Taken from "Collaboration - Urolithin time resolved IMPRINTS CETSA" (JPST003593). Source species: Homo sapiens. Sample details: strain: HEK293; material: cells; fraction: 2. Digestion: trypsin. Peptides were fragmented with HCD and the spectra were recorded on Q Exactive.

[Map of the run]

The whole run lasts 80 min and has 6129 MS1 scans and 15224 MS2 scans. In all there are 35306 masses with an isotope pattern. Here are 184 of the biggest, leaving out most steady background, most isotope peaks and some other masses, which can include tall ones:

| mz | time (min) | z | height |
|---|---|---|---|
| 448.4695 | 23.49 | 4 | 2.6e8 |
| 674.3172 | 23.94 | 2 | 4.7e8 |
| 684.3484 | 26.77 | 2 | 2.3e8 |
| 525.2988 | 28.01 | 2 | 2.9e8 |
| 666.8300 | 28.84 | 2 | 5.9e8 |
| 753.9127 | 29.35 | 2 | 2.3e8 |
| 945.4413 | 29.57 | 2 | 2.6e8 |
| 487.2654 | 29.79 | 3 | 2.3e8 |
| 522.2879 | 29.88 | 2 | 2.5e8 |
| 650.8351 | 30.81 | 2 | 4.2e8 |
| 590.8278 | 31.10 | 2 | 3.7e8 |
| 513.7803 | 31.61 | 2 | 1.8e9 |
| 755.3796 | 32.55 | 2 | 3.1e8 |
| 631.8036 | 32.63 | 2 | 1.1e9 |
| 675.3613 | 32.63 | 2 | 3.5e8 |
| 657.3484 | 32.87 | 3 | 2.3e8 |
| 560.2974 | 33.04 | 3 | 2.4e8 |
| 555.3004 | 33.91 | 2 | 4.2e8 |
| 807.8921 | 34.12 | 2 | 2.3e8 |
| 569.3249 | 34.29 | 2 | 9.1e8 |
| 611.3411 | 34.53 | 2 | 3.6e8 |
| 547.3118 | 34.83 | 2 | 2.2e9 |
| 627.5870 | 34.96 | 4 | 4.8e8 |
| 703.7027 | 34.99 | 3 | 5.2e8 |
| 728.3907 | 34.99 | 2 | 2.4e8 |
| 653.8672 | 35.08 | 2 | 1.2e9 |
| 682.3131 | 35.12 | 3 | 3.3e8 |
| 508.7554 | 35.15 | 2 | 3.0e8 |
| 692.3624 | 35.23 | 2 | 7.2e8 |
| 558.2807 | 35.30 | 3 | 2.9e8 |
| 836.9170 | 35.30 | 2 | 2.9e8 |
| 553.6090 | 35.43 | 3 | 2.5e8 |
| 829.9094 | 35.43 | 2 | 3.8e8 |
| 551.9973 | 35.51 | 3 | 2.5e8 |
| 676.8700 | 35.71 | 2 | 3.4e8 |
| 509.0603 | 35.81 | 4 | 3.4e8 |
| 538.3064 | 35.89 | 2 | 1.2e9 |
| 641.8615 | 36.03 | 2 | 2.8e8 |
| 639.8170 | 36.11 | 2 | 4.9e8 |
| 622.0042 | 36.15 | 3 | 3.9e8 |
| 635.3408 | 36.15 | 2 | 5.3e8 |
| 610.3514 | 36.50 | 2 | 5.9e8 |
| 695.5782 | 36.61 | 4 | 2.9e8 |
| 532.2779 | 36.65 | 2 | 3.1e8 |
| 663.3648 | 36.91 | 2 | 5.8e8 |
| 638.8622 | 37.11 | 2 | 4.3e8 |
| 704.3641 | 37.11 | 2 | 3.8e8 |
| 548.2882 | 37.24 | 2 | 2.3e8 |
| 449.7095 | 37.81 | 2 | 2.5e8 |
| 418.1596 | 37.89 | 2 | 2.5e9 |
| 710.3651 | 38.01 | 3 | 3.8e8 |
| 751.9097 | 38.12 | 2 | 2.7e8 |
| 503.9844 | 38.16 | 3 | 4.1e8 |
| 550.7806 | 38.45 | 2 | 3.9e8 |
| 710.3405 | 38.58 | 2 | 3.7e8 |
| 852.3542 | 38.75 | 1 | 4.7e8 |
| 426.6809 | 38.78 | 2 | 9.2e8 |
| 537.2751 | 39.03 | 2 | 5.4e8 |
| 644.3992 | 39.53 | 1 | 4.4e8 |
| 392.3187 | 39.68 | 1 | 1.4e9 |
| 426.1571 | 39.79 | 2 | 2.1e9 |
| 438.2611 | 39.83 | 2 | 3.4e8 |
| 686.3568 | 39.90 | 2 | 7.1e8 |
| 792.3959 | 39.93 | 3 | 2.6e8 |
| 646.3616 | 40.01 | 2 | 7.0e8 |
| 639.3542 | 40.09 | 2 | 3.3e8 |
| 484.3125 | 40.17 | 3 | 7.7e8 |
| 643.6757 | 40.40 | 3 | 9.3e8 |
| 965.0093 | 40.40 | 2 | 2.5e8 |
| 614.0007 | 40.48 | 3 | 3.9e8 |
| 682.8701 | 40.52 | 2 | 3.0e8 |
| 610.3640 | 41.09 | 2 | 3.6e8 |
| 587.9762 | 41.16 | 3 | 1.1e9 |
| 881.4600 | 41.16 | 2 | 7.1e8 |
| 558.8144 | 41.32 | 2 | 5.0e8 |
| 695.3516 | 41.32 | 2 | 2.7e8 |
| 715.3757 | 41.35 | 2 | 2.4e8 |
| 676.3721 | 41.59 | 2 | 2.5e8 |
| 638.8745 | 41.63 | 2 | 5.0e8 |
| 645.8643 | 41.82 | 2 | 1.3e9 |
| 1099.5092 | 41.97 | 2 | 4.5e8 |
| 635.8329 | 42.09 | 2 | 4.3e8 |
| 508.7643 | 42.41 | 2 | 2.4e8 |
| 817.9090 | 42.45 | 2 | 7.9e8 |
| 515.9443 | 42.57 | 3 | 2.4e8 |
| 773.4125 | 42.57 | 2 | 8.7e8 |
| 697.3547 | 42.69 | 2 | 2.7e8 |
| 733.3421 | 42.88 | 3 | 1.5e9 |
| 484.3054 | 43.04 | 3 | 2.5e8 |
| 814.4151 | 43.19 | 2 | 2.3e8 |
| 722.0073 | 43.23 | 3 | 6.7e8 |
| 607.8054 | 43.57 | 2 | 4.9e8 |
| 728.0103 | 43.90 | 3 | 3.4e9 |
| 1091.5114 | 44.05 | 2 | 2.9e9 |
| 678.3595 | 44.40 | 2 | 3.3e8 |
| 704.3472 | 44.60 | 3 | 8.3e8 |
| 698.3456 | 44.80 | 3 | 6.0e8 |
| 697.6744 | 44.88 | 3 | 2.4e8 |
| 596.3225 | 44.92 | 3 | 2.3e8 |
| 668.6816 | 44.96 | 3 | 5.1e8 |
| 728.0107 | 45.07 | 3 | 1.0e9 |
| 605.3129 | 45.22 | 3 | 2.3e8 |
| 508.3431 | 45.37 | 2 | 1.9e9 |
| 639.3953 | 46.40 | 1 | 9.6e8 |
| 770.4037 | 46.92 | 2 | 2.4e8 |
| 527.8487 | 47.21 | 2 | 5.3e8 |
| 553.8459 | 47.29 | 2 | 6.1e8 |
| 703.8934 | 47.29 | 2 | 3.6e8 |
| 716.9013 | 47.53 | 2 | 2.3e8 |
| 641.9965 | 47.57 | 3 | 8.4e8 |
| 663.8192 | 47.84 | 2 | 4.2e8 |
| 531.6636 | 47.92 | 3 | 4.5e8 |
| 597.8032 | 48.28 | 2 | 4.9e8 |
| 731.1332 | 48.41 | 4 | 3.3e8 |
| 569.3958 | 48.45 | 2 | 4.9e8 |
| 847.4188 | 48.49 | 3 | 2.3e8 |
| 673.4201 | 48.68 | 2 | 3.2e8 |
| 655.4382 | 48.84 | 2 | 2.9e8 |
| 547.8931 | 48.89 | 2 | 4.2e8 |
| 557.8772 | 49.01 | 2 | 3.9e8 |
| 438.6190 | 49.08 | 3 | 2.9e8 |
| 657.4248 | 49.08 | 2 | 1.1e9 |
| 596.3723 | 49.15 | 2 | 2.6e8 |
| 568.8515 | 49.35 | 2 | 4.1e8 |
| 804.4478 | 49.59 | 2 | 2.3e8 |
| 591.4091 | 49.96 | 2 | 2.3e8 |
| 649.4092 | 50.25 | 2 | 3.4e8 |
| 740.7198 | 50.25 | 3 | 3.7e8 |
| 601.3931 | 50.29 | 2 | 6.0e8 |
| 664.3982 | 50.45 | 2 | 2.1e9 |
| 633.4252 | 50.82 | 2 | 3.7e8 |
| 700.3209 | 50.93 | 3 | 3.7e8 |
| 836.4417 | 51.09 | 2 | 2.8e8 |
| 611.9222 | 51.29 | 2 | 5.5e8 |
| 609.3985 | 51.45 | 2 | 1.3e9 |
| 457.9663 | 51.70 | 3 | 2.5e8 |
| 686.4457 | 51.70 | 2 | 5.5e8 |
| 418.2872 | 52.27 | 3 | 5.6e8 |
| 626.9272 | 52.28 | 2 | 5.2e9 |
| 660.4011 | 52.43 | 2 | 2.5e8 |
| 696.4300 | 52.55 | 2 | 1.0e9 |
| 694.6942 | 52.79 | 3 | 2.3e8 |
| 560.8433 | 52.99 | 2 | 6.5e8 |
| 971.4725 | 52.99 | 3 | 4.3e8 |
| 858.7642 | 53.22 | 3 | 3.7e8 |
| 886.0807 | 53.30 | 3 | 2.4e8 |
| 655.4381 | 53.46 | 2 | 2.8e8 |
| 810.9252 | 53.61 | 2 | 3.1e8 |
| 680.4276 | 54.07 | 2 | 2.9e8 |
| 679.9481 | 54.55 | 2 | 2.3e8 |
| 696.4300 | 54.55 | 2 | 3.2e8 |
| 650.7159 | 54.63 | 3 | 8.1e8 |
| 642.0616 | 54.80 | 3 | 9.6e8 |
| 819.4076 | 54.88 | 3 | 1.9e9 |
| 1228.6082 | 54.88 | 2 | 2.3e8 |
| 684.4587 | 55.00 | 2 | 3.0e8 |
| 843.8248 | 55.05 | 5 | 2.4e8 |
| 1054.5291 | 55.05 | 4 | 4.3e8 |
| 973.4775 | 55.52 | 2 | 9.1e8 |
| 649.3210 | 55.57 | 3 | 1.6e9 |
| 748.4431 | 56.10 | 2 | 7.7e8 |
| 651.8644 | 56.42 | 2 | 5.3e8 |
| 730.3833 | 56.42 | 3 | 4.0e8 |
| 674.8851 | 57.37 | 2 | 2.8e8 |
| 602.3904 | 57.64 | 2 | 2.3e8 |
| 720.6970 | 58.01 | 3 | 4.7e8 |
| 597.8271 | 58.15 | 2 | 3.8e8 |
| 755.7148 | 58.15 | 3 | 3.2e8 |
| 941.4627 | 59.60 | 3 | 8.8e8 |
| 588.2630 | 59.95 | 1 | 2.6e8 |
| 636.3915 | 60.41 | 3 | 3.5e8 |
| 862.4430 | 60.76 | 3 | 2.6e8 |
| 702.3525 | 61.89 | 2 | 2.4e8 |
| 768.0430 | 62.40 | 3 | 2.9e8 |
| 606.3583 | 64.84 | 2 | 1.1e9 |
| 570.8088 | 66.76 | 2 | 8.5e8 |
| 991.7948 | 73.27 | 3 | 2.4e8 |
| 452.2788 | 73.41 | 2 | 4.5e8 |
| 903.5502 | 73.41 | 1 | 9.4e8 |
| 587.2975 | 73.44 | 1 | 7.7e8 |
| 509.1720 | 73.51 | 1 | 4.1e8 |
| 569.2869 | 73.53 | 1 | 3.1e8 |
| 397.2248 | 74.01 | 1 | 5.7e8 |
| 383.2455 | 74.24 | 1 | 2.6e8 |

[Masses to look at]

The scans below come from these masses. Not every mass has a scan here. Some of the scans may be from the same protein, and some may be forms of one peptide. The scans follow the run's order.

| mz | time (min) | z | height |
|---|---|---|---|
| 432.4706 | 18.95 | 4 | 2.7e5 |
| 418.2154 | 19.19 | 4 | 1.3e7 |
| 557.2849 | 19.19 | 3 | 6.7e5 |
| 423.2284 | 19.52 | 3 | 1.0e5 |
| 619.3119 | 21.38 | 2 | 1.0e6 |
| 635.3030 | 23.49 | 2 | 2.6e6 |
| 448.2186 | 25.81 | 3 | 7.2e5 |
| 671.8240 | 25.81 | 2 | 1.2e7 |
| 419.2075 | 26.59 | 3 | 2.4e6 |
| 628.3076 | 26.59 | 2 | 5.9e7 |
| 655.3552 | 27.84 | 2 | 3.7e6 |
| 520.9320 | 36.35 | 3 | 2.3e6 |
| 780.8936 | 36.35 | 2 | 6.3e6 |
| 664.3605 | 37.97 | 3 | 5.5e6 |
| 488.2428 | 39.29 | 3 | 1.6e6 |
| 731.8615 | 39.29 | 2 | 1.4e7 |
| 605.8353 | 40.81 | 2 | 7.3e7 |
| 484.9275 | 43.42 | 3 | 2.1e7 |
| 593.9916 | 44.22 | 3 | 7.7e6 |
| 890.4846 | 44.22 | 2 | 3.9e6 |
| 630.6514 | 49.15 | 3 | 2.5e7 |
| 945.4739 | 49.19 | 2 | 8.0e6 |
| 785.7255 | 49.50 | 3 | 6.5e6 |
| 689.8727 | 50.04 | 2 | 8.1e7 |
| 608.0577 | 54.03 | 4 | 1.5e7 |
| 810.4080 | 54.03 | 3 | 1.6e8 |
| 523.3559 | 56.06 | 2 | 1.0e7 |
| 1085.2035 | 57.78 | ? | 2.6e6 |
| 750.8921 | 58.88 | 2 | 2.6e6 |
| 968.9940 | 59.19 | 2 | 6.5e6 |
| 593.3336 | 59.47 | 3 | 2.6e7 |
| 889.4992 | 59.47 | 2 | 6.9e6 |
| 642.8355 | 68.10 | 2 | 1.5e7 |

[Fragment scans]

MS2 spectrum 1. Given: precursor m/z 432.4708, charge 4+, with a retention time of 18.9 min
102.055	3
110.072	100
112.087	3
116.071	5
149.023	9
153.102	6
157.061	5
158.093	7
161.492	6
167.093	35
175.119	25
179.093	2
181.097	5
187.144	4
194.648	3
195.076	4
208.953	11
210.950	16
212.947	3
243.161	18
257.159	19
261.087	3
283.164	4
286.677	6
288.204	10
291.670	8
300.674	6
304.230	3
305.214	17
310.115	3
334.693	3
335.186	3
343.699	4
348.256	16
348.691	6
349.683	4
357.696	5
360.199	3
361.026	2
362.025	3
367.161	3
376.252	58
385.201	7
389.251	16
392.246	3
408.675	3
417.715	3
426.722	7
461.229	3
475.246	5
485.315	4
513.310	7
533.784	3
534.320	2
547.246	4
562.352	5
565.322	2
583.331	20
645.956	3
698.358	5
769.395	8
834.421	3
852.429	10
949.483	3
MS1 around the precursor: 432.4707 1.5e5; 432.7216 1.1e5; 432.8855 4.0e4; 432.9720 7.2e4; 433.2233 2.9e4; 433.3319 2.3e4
Sequence: [+304.2071]-AHSNPM[+15.9949]ADH[+57.0215]TLR [0.75]
Protein: tRNA (guanine-N(7)-)-methyltransferase (METTL1, Q9UBP6), if the peptide is right
Fragment ions: 110.072 Imm-H, 112.087 Imm-R-17, 158.093 y1-17, 175.119 y1, 257.159 b2^2+, 283.164 y4-18^2+, 288.204 y2, 291.670 b3-18^2+, 300.674 b3^2+, 305.214 tag ion, 310.115 int DH[+57.0215], 348.256 a1, 348.691 b4-18^2+, 349.683 y5^2+, 357.696 b4^2+, 376.252 b1, 385.201 y6^2+, 389.251 y3, 485.315 a2, 513.310 b2, 565.322 y4-18, 583.331 y4, 698.358 y5, 769.395 y6, 852.429 y7-64, 949.483 y8-64

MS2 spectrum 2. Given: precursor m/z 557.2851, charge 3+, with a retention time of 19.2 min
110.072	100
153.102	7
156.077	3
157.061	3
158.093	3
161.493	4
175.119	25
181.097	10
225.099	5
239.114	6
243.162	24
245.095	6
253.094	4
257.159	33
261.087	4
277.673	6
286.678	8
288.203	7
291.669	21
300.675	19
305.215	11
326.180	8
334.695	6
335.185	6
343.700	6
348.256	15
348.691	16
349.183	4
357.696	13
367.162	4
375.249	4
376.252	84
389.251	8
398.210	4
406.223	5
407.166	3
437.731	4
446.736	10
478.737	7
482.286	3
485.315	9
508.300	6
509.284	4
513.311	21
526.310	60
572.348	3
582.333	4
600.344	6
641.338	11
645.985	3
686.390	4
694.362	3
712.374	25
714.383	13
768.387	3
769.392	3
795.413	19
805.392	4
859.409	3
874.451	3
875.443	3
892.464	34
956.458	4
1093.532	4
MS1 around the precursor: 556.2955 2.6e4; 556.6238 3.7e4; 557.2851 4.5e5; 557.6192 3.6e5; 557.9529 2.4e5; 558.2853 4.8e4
Sequence: [+304.2071]-AHSNPM[+15.9949]ADHTLR [0.99]
Protein: tRNA (guanine-N(7)-)-methyltransferase (METTL1, Q9UBP6)
Fragment ions: 110.072 Imm-H, 158.093 y1-17, 175.119 y1, 225.099 int HS, 239.114 int HT, 245.095 int PM[+15.9949], 253.094 int DH, 257.159 b2^2+, 288.203 y2, 291.669 b3-18^2+, 300.675 b3^2+, 305.215 tag ion, 348.256 a1, 348.691 b4-18^2+, 349.183 b4-17^2+, 357.696 b4^2+, 376.252 b1, 389.251 y3, 406.223 b5^2+, 446.736 y8-64^2+, 478.737 y8^2+, 485.315 a2, 508.300 y4-18, 509.284 y4-17, 513.311 b2, 526.310 y4, 572.348 a3, 582.333 b3-18, 600.344 b3, 641.338 y5, 686.390 a4, 694.362 y6-18, 712.374 y6, 714.383 b4, 795.413 y7-64, 859.409 y7, 892.464 y8-64, 956.458 y8, 1093.532 y10-64

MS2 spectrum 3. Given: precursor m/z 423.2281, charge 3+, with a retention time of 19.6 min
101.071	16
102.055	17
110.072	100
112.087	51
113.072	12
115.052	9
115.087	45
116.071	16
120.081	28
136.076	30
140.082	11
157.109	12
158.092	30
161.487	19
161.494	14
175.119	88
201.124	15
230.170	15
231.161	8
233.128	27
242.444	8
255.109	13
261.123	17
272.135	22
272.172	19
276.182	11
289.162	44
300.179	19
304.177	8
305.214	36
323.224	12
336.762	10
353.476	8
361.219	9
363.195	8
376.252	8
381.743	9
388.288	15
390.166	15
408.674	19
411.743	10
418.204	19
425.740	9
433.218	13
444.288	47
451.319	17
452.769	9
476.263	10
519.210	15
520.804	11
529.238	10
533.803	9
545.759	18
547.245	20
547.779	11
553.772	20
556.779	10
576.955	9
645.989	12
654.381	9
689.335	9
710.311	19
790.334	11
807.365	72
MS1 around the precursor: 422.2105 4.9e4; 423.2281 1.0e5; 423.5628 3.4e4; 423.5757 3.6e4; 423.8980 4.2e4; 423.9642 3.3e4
Sequence: [+304.2071]-RPYEENR [0.99]
Protein: Heterogeneous nuclear ribonucleoprotein U-like protein 1 (HNRNPUL1, Q9BUJ2)
Fragment ions: 102.055 Imm-E, 112.087 Imm-R-17, 136.076 Imm-Y, 157.109 y1-18, 158.092 y1-17, 175.119 y1, 231.161 b1^2+, 272.135 y2-17, 289.162 y2, 305.214 tag ion, 361.219 b3^2+, 390.166 int PYE, 418.204 y3, 425.740 b4^2+, 519.210 int PYEE, 529.238 y4-18, 547.245 y4, 710.311 y5, 790.334 y6-17, 807.365 y6

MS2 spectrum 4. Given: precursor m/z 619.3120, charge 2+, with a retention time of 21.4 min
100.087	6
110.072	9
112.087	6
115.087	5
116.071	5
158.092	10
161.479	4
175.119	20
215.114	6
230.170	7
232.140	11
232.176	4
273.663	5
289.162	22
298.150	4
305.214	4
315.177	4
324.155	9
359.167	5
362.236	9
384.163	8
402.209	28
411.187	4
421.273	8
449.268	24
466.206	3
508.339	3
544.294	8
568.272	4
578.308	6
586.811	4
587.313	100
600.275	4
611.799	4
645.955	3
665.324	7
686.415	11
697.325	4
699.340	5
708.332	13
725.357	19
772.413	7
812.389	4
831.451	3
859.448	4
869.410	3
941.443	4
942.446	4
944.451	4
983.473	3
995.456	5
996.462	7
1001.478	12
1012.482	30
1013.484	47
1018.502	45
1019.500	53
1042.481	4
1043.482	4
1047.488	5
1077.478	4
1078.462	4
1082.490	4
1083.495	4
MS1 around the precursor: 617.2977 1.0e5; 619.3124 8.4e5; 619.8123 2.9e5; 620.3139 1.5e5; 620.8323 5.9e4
Sequence: [+304.2071]-GSPPESM[+15.9949]GR [0.85]
Protein: Rab GDP dissociation inhibitor beta (GDI2, P50395)
Fragment ions: 112.087 Imm-R-17, 158.092 y1-17, 175.119 y1, 215.114 y2-17, 232.140 y2, 305.214 tag ion, 315.177 y3-64, 362.236 b1, 402.209 y4-64, 421.273 a2, 449.268 b2, 466.206 y4, 587.313 precursor-64^2+, 725.357 y7-64, 772.413 b5, 812.389 y8-64, 831.451 a6, 859.448 b6

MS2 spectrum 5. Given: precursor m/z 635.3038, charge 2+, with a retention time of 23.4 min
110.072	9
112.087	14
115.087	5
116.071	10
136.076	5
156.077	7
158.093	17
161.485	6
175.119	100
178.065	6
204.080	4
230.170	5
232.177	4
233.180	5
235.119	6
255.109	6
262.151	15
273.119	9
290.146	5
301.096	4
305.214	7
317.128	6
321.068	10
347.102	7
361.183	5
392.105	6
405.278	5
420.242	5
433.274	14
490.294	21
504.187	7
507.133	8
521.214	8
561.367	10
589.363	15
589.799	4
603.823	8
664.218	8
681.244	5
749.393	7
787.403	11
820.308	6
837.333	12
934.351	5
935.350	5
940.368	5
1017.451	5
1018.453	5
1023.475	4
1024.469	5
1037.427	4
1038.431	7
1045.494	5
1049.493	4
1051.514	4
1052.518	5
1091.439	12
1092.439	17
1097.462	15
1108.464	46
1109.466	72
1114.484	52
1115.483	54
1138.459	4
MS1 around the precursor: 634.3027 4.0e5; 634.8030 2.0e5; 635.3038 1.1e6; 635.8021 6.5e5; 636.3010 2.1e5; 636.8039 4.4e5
Sequence: [+304.2071]-QGVC[+57.0215]C[+57.0215]ADR [0.99]
Protein: Progranulin (GRN, P28799)
Fragment ions: 112.087 Imm-R-17, 158.093 y1-17, 175.119 y1, 273.119 y2-17, 290.146 y2, 305.214 tag ion, 317.128 int GVC[+57.0215], 347.102 int C[+57.0215]AD, 361.183 y3, 392.105 int C[+57.0215]C[+57.0215]A, 405.278 a1, 433.274 b1, 490.294 b2, 504.187 y4-17, 507.133 int C[+57.0215]C[+57.0215]AD, 521.214 y4, 561.367 a3, 589.363 b3, 664.218 y5-17, 681.244 y5, 749.393 b4, 820.308 y7-17, 837.333 y7

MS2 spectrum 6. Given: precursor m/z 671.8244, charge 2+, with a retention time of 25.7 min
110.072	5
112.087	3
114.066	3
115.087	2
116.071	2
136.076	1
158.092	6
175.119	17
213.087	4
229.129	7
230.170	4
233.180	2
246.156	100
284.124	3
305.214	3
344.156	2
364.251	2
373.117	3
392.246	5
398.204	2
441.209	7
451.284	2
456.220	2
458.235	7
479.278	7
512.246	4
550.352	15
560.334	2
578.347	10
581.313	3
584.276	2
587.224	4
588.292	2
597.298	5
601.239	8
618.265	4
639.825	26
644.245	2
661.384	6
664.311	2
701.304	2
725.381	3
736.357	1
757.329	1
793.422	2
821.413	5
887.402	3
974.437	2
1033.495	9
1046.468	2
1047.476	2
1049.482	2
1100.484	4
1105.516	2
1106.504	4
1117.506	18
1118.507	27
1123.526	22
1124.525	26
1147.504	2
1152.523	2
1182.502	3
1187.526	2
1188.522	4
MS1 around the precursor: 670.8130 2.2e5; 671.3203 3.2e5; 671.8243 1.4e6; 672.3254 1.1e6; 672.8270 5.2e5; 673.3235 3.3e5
Sequence: [+304.2071]-SSVM[+15.9949]C[+57.0215]PDAR [0.99]
Protein: Progranulin (GRN, P28799)
Fragment ions: 112.087 Imm-R-17, 158.092 y1-17, 175.119 y1, 213.087 int PD, 229.129 y2-17, 246.156 y2, 284.124 int PDA, 305.214 tag ion, 344.156 y3-17, 364.251 a1, 373.117 int C[+57.0215]PD, 392.246 b1, 441.209 y4-17, 451.284 a2, 458.235 y4, 479.278 b2, 550.352 a3, 560.334 b3-18, 578.347 b3, 601.239 y5-17, 618.265 y5, 639.825 precursor-64^2+, 661.384 b4-64, 701.304 y6-64, 725.381 b4, 821.413 b5-64, 887.402 y8-64, 1033.495 b7-64

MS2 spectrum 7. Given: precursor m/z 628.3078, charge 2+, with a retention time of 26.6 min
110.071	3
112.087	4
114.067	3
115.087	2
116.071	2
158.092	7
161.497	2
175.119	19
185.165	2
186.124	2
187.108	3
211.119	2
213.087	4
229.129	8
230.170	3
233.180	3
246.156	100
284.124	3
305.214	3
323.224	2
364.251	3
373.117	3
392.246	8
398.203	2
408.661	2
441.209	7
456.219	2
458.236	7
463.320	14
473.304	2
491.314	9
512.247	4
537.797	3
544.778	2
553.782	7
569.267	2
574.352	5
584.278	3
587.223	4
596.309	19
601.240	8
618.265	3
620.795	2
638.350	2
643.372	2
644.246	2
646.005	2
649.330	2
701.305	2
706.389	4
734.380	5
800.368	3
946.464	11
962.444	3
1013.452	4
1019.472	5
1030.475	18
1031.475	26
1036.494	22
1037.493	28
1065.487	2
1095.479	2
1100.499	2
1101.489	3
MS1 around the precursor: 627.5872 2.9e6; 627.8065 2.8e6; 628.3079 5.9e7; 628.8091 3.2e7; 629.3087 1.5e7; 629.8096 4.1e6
Against scan 6, this peptide measures about 87.03 Da lighter. Shared peaks include scan 6's b1, y1, y2, y4 and y5. Shifted by that mass: scan 6's b3 to 491.314 (b2 here), b4 to 638.350 (b3 here).
Sequence: [+304.2071]-SVM[+15.9949]C[+57.0215]PDAR [0.99]
Protein: Progranulin (GRN, P28799)
Fragment ions: 112.087 Imm-R-17, 158.092 y1-17, 175.119 y1, 213.087 int PD, 229.129 y2-17, 246.156 y2, 284.124 int PDA, 305.214 tag ion, 364.251 a1, 373.117 int C[+57.0215]PD, 392.246 b1, 441.209 y4-17, 458.236 y4, 463.320 a2, 473.304 b2-18, 491.314 b2, 574.352 b3-64, 596.309 precursor-64^2+, 601.240 y5-17, 618.265 y5, 638.350 b3, 701.305 y6-64, 734.380 b4-64, 800.368 y7-64, 946.464 b6-64

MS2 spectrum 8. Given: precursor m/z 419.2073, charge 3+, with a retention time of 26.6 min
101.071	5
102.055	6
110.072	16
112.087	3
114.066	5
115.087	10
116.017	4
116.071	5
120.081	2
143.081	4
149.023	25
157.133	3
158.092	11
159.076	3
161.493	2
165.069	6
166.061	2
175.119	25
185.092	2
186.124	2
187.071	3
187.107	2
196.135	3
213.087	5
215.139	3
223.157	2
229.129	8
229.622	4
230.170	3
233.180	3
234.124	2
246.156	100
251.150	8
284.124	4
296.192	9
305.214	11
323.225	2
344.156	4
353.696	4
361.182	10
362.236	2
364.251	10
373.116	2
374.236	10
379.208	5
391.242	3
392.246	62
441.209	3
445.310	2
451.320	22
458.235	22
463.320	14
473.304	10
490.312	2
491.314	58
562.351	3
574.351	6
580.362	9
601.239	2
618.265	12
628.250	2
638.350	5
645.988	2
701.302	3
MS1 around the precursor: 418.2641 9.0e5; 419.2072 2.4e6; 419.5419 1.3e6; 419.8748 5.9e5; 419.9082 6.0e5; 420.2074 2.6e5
Same neutral mass as scan 7, at another charge and at about the same time. The peaks in common include scan 7's b1, b2, b3, y1, y2, y4 and y5.
Sequence: [+304.2071]-SVM[+15.9949]C[+57.0215]PDAR [0.99]
Protein: Progranulin (GRN, P28799)
Fragment ions: 112.087 Imm-R-17, 158.092 y1-17, 159.076 int DA-28, 175.119 y1, 185.092 int PD-28, 187.071 int DA, 213.087 int PD, 229.129 y2-17, 229.622 y4^2+, 246.156 y2, 284.124 int PDA, 305.214 tag ion, 344.156 y3-17, 361.182 y3, 364.251 a1, 373.116 int C[+57.0215]PD, 392.246 b1, 441.209 y4-17, 458.235 y4, 463.320 a2, 473.304 b2-18, 491.314 b2, 574.351 b3-64, 601.239 y5-17, 618.265 y5, 638.350 b3, 701.302 y6-64

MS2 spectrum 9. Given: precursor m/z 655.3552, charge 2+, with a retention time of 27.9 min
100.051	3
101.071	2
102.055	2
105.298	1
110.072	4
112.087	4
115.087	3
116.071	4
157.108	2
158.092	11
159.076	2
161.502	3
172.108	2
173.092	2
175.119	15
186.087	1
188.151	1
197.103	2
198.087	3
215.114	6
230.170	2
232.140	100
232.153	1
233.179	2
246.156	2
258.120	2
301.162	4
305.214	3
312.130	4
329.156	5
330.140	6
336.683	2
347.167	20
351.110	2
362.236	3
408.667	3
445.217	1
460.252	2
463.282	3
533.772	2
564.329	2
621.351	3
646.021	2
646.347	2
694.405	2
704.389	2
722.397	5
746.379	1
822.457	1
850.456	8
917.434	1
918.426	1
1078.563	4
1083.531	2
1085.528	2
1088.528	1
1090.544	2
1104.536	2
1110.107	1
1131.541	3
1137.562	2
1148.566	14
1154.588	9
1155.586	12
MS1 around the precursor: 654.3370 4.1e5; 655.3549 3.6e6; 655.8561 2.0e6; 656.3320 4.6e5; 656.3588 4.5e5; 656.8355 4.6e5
Sequence: [+304.2071]-GTTGTQLN[+0.9840]GR [0.99]
Protein: Protein LSM14 homolog B (LSM14B, Q9BX40)
Fragment ions: 101.071 Imm-Q, 112.087 Imm-R-17, 157.108 y1-18, 158.092 y1-17, 159.076 int TG, 175.119 y1, 215.114 y2-17, 232.140 y2, 305.214 tag ion, 329.156 y3-18, 330.140 y3-17, 347.167 y3, 362.236 b1, 460.252 y4, 463.282 b2, 564.329 b3, 621.351 b4, 646.347 precursor-18^2+, 694.405 a5, 704.389 b5-18, 722.397 b5, 746.379 y7, 822.457 a6, 850.456 b6, 1078.563 b8

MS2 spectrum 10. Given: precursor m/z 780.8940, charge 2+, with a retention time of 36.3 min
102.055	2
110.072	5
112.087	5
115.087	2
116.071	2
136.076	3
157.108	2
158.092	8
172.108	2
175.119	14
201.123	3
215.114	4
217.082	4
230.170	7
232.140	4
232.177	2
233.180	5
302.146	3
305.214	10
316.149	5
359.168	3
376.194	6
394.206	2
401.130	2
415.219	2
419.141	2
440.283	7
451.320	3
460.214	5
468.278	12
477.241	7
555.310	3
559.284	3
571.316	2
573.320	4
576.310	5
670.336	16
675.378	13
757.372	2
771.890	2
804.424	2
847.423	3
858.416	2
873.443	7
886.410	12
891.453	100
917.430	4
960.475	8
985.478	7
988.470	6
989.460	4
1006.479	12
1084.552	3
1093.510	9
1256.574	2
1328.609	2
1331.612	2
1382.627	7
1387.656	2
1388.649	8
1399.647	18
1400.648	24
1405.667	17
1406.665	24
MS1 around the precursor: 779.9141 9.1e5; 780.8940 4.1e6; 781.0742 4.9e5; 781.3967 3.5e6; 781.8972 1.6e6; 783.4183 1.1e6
Sequence: [+304.2071]-YSN[+0.9840]SEVVTGSGR [0.99]
Protein: Cytoplasmic FMR1-interacting protein 1 (CYFIP1, Q7L576)
Fragment ions: 102.055 Imm-E, 112.087 Imm-R-17, 136.076 Imm-Y, 157.108 y1-18, 158.092 y1-17, 175.119 y1, 201.123 int VT, 215.114 y2-17, 217.082 int SE, 232.140 y2, 302.146 y3-17, 305.214 tag ion, 316.149 int SEV, 359.168 y4-17, 376.194 y4, 415.219 int SEVV, 419.141 int SN[+0.9840]SE, 440.283 a1, 460.214 y5-17, 468.278 b1, 477.241 y5, 555.310 b2, 559.284 y6-17, 576.310 y6, 670.336 b3, 675.378 y7, 757.372 b4, 771.890 precursor-18^2+, 804.424 y8, 858.416 a5, 873.443 y9-18, 886.410 b5, 891.453 y9, 985.478 b6, 988.470 y10-18, 989.460 y10-17, 1006.479 y10, 1084.552 b7, 1093.510 y11

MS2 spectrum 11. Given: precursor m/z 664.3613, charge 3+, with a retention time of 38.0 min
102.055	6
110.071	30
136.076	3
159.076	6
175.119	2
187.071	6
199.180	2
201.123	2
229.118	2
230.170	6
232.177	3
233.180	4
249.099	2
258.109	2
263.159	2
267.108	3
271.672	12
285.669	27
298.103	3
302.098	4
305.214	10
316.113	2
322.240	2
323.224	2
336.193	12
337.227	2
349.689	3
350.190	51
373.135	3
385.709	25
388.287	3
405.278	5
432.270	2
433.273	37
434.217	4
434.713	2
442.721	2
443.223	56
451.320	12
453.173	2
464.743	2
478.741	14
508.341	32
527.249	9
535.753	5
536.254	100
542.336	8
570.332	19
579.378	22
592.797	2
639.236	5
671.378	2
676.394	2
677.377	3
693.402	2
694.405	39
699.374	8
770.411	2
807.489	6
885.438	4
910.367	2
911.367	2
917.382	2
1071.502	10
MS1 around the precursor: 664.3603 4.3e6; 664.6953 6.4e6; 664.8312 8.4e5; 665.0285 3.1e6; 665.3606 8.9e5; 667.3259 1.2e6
Sequence: [+304.2071]-QHEADADLIN[+0.9840]AGK[+304.2071] [0.99]
Protein: Succinyl-CoA:3-ketoacid coenzyme A transferase 1, mitochondrial (OXCT1, P55809)
Fragment ions: 102.055 Imm-E, 110.071 Imm-H, 159.076 int AD-28, 187.071 int AD, 201.123 int DL-28, 229.118 int DL, 249.099 int HE-18, 258.109 int ADA, 267.108 int HE, 285.669 b2^2+, 298.103 int EAD-18, 302.098 int DAD, 305.214 tag ion, 316.113 int EAD, 350.190 b3^2+, 373.135 int ADAD, 385.709 b4^2+, 405.278 a1, 433.273 b1, 434.217 b5-18^2+, 434.713 b5-17^2+, 443.223 b5^2+, 451.320 y1, 453.173 int HEAD, 478.741 b6^2+, 508.341 y2, 527.249 b7-18^2+, 536.254 b7^2+, 542.336 a2, 570.332 b2, 579.378 y3, 592.797 b8^2+, 671.378 a3, 676.394 y4-18, 677.377 y4-17, 694.405 y4, 699.374 b3, 770.411 b4, 807.489 y5, 885.438 b5, 1071.502 b7

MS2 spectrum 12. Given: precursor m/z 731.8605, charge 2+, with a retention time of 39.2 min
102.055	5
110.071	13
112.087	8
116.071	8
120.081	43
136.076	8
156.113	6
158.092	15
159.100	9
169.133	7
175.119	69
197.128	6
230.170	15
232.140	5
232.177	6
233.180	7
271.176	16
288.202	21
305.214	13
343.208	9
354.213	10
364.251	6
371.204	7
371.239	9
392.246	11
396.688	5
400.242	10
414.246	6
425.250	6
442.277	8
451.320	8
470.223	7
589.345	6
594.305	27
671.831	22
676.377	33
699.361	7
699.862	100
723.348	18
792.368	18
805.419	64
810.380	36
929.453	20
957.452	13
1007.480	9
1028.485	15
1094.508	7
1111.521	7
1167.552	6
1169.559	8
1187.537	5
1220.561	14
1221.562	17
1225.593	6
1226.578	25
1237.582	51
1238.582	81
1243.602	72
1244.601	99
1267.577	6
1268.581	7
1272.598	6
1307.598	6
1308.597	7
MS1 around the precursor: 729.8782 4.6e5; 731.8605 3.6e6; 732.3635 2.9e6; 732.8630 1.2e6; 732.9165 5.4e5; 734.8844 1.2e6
Sequence: [+304.2071]-SSDESFAM[+15.9949]IR [0.99]
Protein: Succinyl-CoA:3-ketoacid coenzyme A transferase 1, mitochondrial (OXCT1, P55809)
Fragment ions: 102.055 Imm-E, 112.087 Imm-R-17, 120.081 Imm-F, 158.092 y1-17, 175.119 y1, 271.176 y2-17, 288.202 y2, 305.214 tag ion, 364.251 a1, 371.239 y3-64, 392.246 b1, 442.277 y4-64, 589.345 y5-64, 594.305 b3, 676.377 y6-64, 699.862 precursor-64^2+, 723.348 b4, 792.368 b5-18, 805.419 y7-64, 810.380 b5, 929.453 a6, 957.452 b6, 1007.480 y9-64, 1028.485 b7, 1111.521 b8-64

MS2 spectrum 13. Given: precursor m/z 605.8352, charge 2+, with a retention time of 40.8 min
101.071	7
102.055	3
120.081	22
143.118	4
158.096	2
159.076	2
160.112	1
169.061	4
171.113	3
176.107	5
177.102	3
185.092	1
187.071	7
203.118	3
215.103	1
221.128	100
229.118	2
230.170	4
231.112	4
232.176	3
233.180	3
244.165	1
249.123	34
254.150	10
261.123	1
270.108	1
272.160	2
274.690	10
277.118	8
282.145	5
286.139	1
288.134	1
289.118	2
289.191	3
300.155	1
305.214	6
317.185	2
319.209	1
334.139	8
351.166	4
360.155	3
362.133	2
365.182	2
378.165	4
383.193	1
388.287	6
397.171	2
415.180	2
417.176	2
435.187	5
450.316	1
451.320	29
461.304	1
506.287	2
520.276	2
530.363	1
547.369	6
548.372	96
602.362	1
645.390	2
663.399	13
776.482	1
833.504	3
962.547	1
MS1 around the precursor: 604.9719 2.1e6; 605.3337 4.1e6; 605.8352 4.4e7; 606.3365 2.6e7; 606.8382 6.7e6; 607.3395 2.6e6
Sequence: TFEGIDPK[+304.2071] [0.99]
Protein: Rab GDP dissociation inhibitor beta (GDI2, P50395)
Fragment ions: 102.055 Imm-E, 120.081 Imm-F, 143.118 int GI-28, 159.076 int EG-28, 169.061 int EG-18, 171.113 int GI, 187.071 int EG, 221.128 a2, 229.118 int ID, 231.112 b2-18, 249.123 b2, 277.118 int FE, 282.145 int EGI-18, 286.139 int GID, 300.155 int EGI, 305.214 tag ion, 334.139 int FEG, 360.155 b3-18, 378.165 b3, 383.193 int GIDP, 415.180 int EGID, 417.176 b4-18, 435.187 b4, 451.320 y1, 530.363 y2-18, 548.372 y2, 645.390 y3-18, 663.399 y3, 776.482 y4, 833.504 y5, 962.547 y6

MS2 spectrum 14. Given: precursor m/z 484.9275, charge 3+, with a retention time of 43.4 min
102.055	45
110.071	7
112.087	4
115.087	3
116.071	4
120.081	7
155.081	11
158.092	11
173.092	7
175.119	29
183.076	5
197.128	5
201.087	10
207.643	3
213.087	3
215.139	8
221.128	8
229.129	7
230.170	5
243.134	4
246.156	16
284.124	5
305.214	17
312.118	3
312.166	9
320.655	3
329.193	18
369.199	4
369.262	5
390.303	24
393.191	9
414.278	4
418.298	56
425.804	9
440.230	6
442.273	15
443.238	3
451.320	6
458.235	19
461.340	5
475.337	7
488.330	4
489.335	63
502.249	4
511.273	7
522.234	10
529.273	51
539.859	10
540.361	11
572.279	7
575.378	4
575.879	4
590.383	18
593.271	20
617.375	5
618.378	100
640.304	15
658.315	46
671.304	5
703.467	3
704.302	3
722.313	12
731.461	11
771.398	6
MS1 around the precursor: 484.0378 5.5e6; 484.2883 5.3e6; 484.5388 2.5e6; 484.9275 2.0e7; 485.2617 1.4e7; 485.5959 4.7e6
Sequence: [+304.2071]-IAEIEAEM[+15.9949]AR [0.99]
Protein: Developmentally-regulated GTP-binding protein 1 (DRG1, Q9Y295)
Fragment ions: 102.055 Imm-E, 112.087 Imm-R-17, 158.092 y1-17, 173.092 int AE-28, 175.119 y1, 183.076 int AE-18, 201.087 int AE, 215.139 int EI-28, 229.129 y2-17, 243.134 int EI, 246.156 y2, 305.214 tag ion, 329.193 y3-64, 390.303 a1, 393.191 y3, 418.298 b1, 458.235 y4-64, 461.340 a2, 489.335 b2, 522.234 y4, 529.273 y5-64, 590.383 a3, 593.271 y5, 618.378 b3, 658.315 y6-64, 703.467 a4, 704.302 y6-18, 722.313 y6, 731.461 b4, 771.398 y7-64

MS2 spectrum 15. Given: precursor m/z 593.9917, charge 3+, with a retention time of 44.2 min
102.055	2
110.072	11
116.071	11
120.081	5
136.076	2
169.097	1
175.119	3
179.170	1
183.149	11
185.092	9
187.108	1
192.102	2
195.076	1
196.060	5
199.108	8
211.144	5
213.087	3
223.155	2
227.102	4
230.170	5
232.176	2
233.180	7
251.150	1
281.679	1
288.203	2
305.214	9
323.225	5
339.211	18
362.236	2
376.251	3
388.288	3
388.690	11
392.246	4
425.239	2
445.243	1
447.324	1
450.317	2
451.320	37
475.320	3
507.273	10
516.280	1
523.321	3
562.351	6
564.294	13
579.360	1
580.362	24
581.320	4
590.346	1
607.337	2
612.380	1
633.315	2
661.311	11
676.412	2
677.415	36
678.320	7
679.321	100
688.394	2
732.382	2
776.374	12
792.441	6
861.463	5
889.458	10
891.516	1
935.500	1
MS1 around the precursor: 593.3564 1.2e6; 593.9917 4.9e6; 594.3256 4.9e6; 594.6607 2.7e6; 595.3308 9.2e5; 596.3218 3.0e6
Sequence: [+304.2071]-SDGDPIVDPEK[+304.2071] [0.99]
Protein: SWI/SNF complex subunit SMARCC2 (SMARCC2, Q8TAQ2)
Fragment ions: 102.055 Imm-E, 183.149 int PI-28, 185.092 int DP-28, 199.108 int PE-28, 211.144 int PI, 213.087 int DP, 227.102 int PE, 281.679 y2-18^2+, 305.214 tag ion, 339.211 y3^2+, 392.246 b1, 425.239 y9^3+, 451.320 y1, 507.273 b2, 562.351 y2-18, 564.294 b3, 580.362 y2, 661.311 b4-18, 677.415 y3, 679.321 b4, 776.374 b5, 792.441 y4, 861.463 a6, 889.458 b6, 891.516 y5

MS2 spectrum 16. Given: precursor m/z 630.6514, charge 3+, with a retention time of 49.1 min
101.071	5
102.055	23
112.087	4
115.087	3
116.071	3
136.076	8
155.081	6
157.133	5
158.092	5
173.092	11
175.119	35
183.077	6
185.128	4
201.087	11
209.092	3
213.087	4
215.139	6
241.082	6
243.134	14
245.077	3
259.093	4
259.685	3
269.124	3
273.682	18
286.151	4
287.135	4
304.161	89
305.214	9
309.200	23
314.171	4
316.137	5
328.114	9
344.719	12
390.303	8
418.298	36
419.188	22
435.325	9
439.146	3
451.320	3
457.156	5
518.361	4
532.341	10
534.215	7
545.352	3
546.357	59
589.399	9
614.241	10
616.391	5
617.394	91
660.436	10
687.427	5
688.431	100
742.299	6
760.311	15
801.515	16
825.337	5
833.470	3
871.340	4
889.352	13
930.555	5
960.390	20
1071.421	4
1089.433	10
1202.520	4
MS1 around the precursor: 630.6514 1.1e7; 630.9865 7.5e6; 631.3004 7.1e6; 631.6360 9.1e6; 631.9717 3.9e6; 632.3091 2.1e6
Sequence: [+304.2071]-LQAALEAEEPDDER [0.99]
Protein: Heterogeneous nuclear ribonucleoprotein U-like protein 1 (HNRNPUL1, Q9BUJ2)
Fragment ions: 101.071 Imm-Q, 102.055 Imm-E, 112.087 Imm-R-17, 157.133 int AL-28, 158.092 y1-17, 173.092 int EA-28, 175.119 y1, 183.077 int EA-18, 185.128 int AL, 201.087 int EA, 213.087 int PD, 215.139 int LE-28, 241.082 int EE-18, 243.134 int LE, 245.077 int DE, 259.093 int EE, 286.151 y2-18, 287.135 y2-17, 304.161 y2, 305.214 tag ion, 314.171 int ALE, 316.137 y5^2+, 328.114 int PDD, 390.303 a1, 418.298 b1, 419.188 y3, 457.156 int EPDD, 518.361 a2, 534.215 y4, 546.357 b2, 589.399 a3, 614.241 y5-17, 617.394 b3, 660.436 a4, 688.431 b4, 742.299 y6-18, 760.311 y6, 801.515 b5, 871.340 y7-18, 889.352 y7, 930.555 b6, 960.390 y8, 1071.421 y9-18, 1089.433 y9, 1202.520 y10

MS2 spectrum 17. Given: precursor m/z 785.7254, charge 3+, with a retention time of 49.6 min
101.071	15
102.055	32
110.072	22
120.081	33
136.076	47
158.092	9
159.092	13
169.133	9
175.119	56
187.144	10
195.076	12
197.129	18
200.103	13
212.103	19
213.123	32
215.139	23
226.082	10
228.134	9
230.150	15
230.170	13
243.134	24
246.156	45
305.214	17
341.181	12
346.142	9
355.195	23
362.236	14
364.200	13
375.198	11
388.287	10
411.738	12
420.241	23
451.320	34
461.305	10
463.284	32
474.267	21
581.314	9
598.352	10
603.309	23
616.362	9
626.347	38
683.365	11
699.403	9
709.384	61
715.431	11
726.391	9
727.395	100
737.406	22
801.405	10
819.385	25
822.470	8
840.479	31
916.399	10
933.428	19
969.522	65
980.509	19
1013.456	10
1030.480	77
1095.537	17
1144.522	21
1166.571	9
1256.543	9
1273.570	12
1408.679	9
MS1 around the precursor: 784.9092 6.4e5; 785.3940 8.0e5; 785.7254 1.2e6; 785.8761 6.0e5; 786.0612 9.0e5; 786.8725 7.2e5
Sequence: [+304.2071]-GTYTIELENPNSEEVEAR [0.99]
Protein: Centrosomal protein of 170 kDa (CEP170, Q5SW79)
Fragment ions: 102.055 Imm-E, 136.076 Imm-Y, 158.092 y1-17, 175.119 y1, 187.144 int TI-28, 197.129 int TI-18, 212.103 int NP, 215.139 int TI, 243.134 int IE, 246.156 y2, 305.214 tag ion, 362.236 b1, 375.198 y3, 463.284 b2, 474.267 y4, 598.352 a3, 603.309 y5, 626.347 b3, 699.403 a4, 709.384 b4-18, 727.395 b4, 819.385 y7, 822.470 b5-18, 840.479 b5, 916.399 y8-17, 933.428 y8, 969.522 b6, 1013.456 y9-17, 1030.480 y9, 1144.522 y10, 1256.543 y11-17, 1273.570 y11

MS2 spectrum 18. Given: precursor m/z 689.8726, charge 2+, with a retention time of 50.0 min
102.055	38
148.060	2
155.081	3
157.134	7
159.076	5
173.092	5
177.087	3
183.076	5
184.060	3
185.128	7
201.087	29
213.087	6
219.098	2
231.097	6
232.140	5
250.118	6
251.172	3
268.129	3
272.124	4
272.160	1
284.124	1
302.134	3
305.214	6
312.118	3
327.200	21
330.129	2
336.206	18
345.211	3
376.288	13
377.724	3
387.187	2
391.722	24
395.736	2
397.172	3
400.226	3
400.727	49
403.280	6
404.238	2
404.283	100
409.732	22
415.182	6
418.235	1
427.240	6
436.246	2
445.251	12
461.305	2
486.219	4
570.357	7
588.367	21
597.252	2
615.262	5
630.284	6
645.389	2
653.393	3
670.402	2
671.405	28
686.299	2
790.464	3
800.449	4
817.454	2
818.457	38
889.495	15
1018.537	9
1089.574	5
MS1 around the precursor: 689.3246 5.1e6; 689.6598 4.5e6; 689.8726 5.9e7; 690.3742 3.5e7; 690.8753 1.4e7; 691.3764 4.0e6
Sequence: [+304.2071]-VPSTEAEALAS [0.99]
Protein: Rab GDP dissociation inhibitor beta (GDI2, P50395)
Fragment ions: 102.055 Imm-E, 157.134 int AL-28, 159.076 y2-18, 173.092 int EA-28, 177.087 y2, 183.076 int EA-18, 185.128 int AL, 201.087 int EA, 213.087 int TE-18, 231.097 int TE, 272.124 int AEA, 272.160 y3-18, 284.124 int TEA-18, 302.134 int TEA, 305.214 tag ion, 312.118 int EAE-18, 330.129 int EAE, 376.288 a1, 404.283 b1, 415.182 int PSTE, 486.219 int PSTEA, 570.357 b3-18, 588.367 b3, 615.262 int PSTEAE, 671.405 b4-18, 790.464 a5, 800.449 b5-18, 818.457 b5, 889.495 b6, 1018.537 b7, 1089.574 b8

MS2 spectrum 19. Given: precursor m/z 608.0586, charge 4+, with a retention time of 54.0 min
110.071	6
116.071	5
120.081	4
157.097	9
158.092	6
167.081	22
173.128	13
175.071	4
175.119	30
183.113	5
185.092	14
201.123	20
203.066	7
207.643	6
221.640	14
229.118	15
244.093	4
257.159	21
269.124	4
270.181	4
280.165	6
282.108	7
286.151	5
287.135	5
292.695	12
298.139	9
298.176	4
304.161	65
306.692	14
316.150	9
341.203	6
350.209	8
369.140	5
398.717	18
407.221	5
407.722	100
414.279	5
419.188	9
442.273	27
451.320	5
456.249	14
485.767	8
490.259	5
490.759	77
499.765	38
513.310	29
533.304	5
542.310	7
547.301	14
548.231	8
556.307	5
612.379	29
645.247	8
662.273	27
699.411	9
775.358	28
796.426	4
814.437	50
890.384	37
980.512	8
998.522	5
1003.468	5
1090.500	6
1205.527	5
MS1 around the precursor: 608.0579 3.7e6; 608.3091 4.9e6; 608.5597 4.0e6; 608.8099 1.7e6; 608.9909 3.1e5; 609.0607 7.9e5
Sequence: [+304.2071]-HAVSDPSILDSLDLNEDER [0.99]
Protein: Eukaryotic translation initiation factor 2 subunit 1 (EIF2S1, P05198)
Fragment ions: 110.071 Imm-H, 157.097 int PS-28, 158.092 y1-17, 167.081 int PS-18, 173.128 int SI-28, 175.071 int SD-28, 175.119 y1, 183.113 int SI-18, 185.092 int PS, 201.123 int SI, 203.066 int SD, 221.640 b1^2+, 229.118 int LD, 244.093 int NE, 257.159 b2^2+, 280.165 int PSI-18, 286.151 y2-18, 287.135 y2-17, 298.139 int LDS-18, 298.176 int PSI, 304.161 y2, 306.692 b3^2+, 316.150 int LDS, 341.203 b4-18^2+, 350.209 b4^2+, 398.717 b5-18^2+, 407.722 b5^2+, 414.279 a1, 419.188 y3, 442.273 b1, 456.249 b6^2+, 490.759 b7-18^2+, 499.765 b7^2+, 513.310 b2, 547.301 b8-18^2+, 548.231 y4, 556.307 b8^2+, 612.379 b3, 645.247 y5-17, 662.273 y5, 699.411 b4, 775.358 y6, 796.426 b5-18, 814.437 b5, 890.384 y7, 980.512 b7-18, 998.522 b7, 1003.468 y8, 1090.500 y9, 1205.527 y10

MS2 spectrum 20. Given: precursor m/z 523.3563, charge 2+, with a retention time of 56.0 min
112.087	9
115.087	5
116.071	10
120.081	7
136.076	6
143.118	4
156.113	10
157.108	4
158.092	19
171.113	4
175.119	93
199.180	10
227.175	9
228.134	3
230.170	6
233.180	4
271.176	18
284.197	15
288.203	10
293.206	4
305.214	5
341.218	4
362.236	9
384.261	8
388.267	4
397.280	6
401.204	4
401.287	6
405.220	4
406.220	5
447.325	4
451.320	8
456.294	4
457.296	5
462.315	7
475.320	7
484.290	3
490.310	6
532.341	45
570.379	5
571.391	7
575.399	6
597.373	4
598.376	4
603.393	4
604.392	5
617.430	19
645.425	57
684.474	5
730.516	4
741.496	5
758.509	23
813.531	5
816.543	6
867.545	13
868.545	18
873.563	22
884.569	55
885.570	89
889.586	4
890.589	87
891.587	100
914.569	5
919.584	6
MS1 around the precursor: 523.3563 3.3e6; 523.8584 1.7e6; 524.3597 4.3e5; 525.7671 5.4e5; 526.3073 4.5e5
Sequence: [+304.2071]-GLGLLLR [0.85]; alternatively [+304.2071]-GLGLILR [0.05]; alternatively [+304.2071]-GLGLIIR [0.05]
Mass alone cannot separate the I and L versions.
Protein: Succinyl-CoA:3-ketoacid coenzyme A transferase 1, mitochondrial (OXCT1, P55809) (or a close relative)
Fragment ions (first sequence): 112.087 Imm-R-17, 157.108 y1-18, 158.092 y1-17, 175.119 y1, 271.176 y2-17, 284.197 int LGL, 288.203 y2, 305.214 tag ion, 362.236 b1, 384.261 y3-17, 397.280 int LGLL, 401.287 y3, 447.325 a2, 475.320 b2, 532.341 b3, 571.391 y5, 617.430 a4, 645.425 b4, 684.474 y6, 730.516 a5, 758.509 b5

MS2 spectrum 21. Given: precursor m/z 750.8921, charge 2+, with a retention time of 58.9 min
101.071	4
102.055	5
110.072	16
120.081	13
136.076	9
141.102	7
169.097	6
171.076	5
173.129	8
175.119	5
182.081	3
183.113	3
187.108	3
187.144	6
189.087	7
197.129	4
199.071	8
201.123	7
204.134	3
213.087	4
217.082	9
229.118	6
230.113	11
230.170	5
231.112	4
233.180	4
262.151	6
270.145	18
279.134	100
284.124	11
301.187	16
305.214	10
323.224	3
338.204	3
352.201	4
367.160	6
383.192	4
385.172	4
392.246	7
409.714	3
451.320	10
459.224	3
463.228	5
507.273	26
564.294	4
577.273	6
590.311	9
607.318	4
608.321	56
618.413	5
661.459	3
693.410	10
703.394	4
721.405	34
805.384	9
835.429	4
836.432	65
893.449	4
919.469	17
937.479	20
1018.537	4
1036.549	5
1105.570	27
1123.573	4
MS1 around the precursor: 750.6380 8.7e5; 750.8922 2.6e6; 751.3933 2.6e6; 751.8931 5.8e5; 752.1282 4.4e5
Sequence: [+304.2071]-SDTIDTVSVPY [0.99]
Protein: DNA-directed RNA polymerase I subunit RPA2 (POLR1B, Q9H9Y6)
Fragment ions: 136.076 Imm-Y, 169.097 int VS-18, 173.129 int TV-28, 182.081 y1, 183.113 int TV-18, 187.108 int VS, 189.087 int DT-28, 197.129 int VP, 199.071 int DT-18, 201.123 int TV, 217.082 int DT, 229.118 int ID, 279.134 y2, 305.214 tag ion, 392.246 b1, 507.273 b2, 590.311 b3-18, 608.321 b3, 693.410 a4, 703.394 b4-18, 721.405 b4, 836.432 b5, 919.469 b6-18, 937.479 b6, 1018.537 b7-18, 1036.549 b7, 1105.570 b8-18, 1123.573 b8

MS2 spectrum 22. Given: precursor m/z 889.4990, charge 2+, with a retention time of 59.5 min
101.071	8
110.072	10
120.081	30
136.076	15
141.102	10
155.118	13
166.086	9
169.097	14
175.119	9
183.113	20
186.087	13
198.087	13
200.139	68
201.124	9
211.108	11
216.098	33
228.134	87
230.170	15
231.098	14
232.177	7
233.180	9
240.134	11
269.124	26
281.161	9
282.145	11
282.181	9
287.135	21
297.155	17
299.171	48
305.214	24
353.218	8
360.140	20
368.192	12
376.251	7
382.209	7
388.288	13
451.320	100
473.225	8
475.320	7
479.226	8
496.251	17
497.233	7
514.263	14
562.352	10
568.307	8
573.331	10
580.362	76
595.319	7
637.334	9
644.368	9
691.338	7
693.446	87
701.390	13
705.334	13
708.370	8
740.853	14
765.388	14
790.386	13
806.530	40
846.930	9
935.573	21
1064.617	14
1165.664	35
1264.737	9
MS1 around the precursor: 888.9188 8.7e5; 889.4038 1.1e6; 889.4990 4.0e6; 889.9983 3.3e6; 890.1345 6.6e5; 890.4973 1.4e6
Sequence: NLANTVTEEILEK[+304.2071] [0.99]
Protein: Heterogeneous nuclear ribonucleoprotein Q (SYNCRIP, O60506)
Fragment ions: 183.113 int TV-18, 186.087 int AN, 198.087 int NT-18, 200.139 a2, 201.124 int TV, 211.108 b2-17, 216.098 int NT, 228.134 b2, 231.098 int TE, 269.124 int ANT-18, 281.161 b3-18, 282.145 b3-17, 287.135 int ANT, 299.171 b3, 305.214 tag ion, 360.140 int TEE, 451.320 y1, 473.225 int TEEI, 496.251 b5-18, 497.233 b5-17, 514.263 b5, 562.352 y2-18, 580.362 y2, 595.319 b6-18, 693.446 y3, 806.530 y4, 935.573 y5, 1064.617 y6, 1165.664 y7, 1264.737 y8

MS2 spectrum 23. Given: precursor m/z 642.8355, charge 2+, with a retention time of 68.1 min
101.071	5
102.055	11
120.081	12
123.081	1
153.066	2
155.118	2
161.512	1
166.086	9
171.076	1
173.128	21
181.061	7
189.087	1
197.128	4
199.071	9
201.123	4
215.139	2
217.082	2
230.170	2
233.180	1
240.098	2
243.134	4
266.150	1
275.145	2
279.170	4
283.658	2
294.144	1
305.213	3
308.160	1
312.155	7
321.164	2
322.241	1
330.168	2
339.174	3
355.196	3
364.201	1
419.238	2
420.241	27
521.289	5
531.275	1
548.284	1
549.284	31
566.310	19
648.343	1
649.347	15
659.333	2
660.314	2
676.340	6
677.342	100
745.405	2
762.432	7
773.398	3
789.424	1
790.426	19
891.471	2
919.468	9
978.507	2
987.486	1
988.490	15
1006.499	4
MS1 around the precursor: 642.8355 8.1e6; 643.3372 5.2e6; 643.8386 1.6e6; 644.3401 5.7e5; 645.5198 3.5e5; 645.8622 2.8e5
Sequence: [+304.2071]-DEQLESLF [0.99]
Protein: Eukaryotic translation initiation factor 2 subunit 1 (EIF2S1, P05198)
Fragment ions: 101.071 Imm-Q, 102.055 Imm-E, 120.081 Imm-F, 166.086 y1, 173.128 int SL-28, 189.087 int ES-28, 199.071 int ES-18, 201.123 int SL, 215.139 int LE-28, 217.082 int ES, 243.134 int LE, 279.170 y2, 305.213 tag ion, 312.155 int LES-18, 330.168 int LES, 420.241 b1, 521.289 a2, 531.275 b2-18, 549.284 b2, 649.347 a3, 659.333 b3-18, 660.314 b3-17, 677.342 b3, 762.432 a4, 773.398 b4-17, 790.426 b4, 891.471 a5, 919.468 b5, 978.507 a6, 988.490 b6-18, 1006.499 b6

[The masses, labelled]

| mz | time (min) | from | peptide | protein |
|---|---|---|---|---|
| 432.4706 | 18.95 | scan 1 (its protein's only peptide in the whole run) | [+304.2071]-AHSNPM[+15.9949]ADH[+57.0215]TLR (uncertain) | METTL1, if the peptide is right (rests on one peptide) |
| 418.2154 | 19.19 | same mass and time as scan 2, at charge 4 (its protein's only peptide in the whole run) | [+304.2071]-AHSNPM[+15.9949]ADHTLR | METTL1 (rests on one peptide) |
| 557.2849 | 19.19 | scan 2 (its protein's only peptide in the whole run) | [+304.2071]-AHSNPM[+15.9949]ADHTLR | METTL1 (rests on one peptide) |
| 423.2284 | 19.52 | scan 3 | [+304.2071]-RPYEENR | HNRNPUL1 |
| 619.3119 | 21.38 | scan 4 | [+304.2071]-GSPPESM[+15.9949]GR | GDI2 |
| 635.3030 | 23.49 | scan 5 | [+304.2071]-QGVC[+57.0215]C[+57.0215]ADR | GRN |
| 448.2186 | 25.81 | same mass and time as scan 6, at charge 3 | [+304.2071]-SSVM[+15.9949]C[+57.0215]PDAR | GRN |
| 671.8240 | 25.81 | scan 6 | [+304.2071]-SSVM[+15.9949]C[+57.0215]PDAR | GRN |
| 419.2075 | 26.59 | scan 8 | [+304.2071]-SVM[+15.9949]C[+57.0215]PDAR | GRN |
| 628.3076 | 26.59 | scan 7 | [+304.2071]-SVM[+15.9949]C[+57.0215]PDAR | GRN |
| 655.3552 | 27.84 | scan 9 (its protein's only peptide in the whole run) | [+304.2071]-GTTGTQLN[+0.9840]GR | LSM14B (rests on one peptide) |
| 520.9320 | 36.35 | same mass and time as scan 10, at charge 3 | [+304.2071]-YSN[+0.9840]SEVVTGSGR | CYFIP1 |
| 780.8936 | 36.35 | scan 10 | [+304.2071]-YSN[+0.9840]SEVVTGSGR | CYFIP1 |
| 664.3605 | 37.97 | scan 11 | [+304.2071]-QHEADADLIN[+0.9840]AGK[+304.2071] | OXCT1 |
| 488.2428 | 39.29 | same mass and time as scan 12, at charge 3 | [+304.2071]-SSDESFAM[+15.9949]IR | OXCT1 |
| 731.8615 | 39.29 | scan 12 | [+304.2071]-SSDESFAM[+15.9949]IR | OXCT1 |
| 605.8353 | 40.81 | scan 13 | TFEGIDPK[+304.2071] | GDI2 |
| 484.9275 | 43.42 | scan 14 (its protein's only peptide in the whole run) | [+304.2071]-IAEIEAEM[+15.9949]AR | DRG1 (rests on one peptide) |
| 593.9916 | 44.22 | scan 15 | [+304.2071]-SDGDPIVDPEK[+304.2071] | SMARCC2 |
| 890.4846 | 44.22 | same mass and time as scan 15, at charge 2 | [+304.2071]-SDGDPIVDPEK[+304.2071] | SMARCC2 |
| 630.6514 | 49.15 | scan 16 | [+304.2071]-LQAALEAEEPDDER | HNRNPUL1 |
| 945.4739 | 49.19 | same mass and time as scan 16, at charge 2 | [+304.2071]-LQAALEAEEPDDER | HNRNPUL1 |
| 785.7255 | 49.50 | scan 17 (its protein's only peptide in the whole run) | [+304.2071]-GTYTIELENPNSEEVEAR | CEP170 (rests on one peptide) |
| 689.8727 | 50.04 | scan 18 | [+304.2071]-VPSTEAEALAS | GDI2 |
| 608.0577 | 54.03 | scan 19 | [+304.2071]-HAVSDPSILDSLDLNEDER | EIF2S1 |
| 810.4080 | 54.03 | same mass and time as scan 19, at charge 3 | [+304.2071]-HAVSDPSILDSLDLNEDER | EIF2S1 |
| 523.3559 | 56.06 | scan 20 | [+304.2071]-GLGLLLR | OXCT1 (or a close relative) |
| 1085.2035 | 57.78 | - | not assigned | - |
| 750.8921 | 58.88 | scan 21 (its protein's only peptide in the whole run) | [+304.2071]-SDTIDTVSVPY | POLR1B (rests on one peptide) |
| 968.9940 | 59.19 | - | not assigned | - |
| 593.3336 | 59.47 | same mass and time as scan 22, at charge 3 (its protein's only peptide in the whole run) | NLANTVTEEILEK[+304.2071] | SYNCRIP (rests on one peptide) |
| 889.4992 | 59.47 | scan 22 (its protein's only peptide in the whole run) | NLANTVTEEILEK[+304.2071] | SYNCRIP (rests on one peptide) |
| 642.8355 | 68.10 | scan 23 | [+304.2071]-DEQLESLF | EIF2S1 |

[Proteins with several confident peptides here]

- Scans 3 and 16: 2 peptides of Heterogeneous nuclear ribonucleoprotein U-like protein 1 (HNRNPUL1, Q9BUJ2). These scans cover residues 33-46 and 173-179 of its 856 residues.
- Scans 4, 13 and 18: 3 peptides of Rab GDP dissociation inhibitor beta (GDI2, P50395). These scans cover residues 60-68, 119-129 and 157-164 of its 445 residues.
- Scans 5, 6, 7 and 8: 3 peptides of Progranulin (GRN, P28799). These scans cover residues 204-212 and 548-555 of its 593 residues.
- Scans 11, 12 and 20: 3 peptides of Succinyl-CoA:3-ketoacid coenzyme A transferase 1, mitochondrial (OXCT1, P55809). These scans cover residues 98-104, 356-368 and 381-390 of its 520 residues. 1 of the peptides could also come from a close relative.
- Scans 19 and 23: 2 peptides of Eukaryotic translation initiation factor 2 subunit 1 (EIF2S1, P05198). These scans cover residues 124-131 and 155-173 of its 315 residues.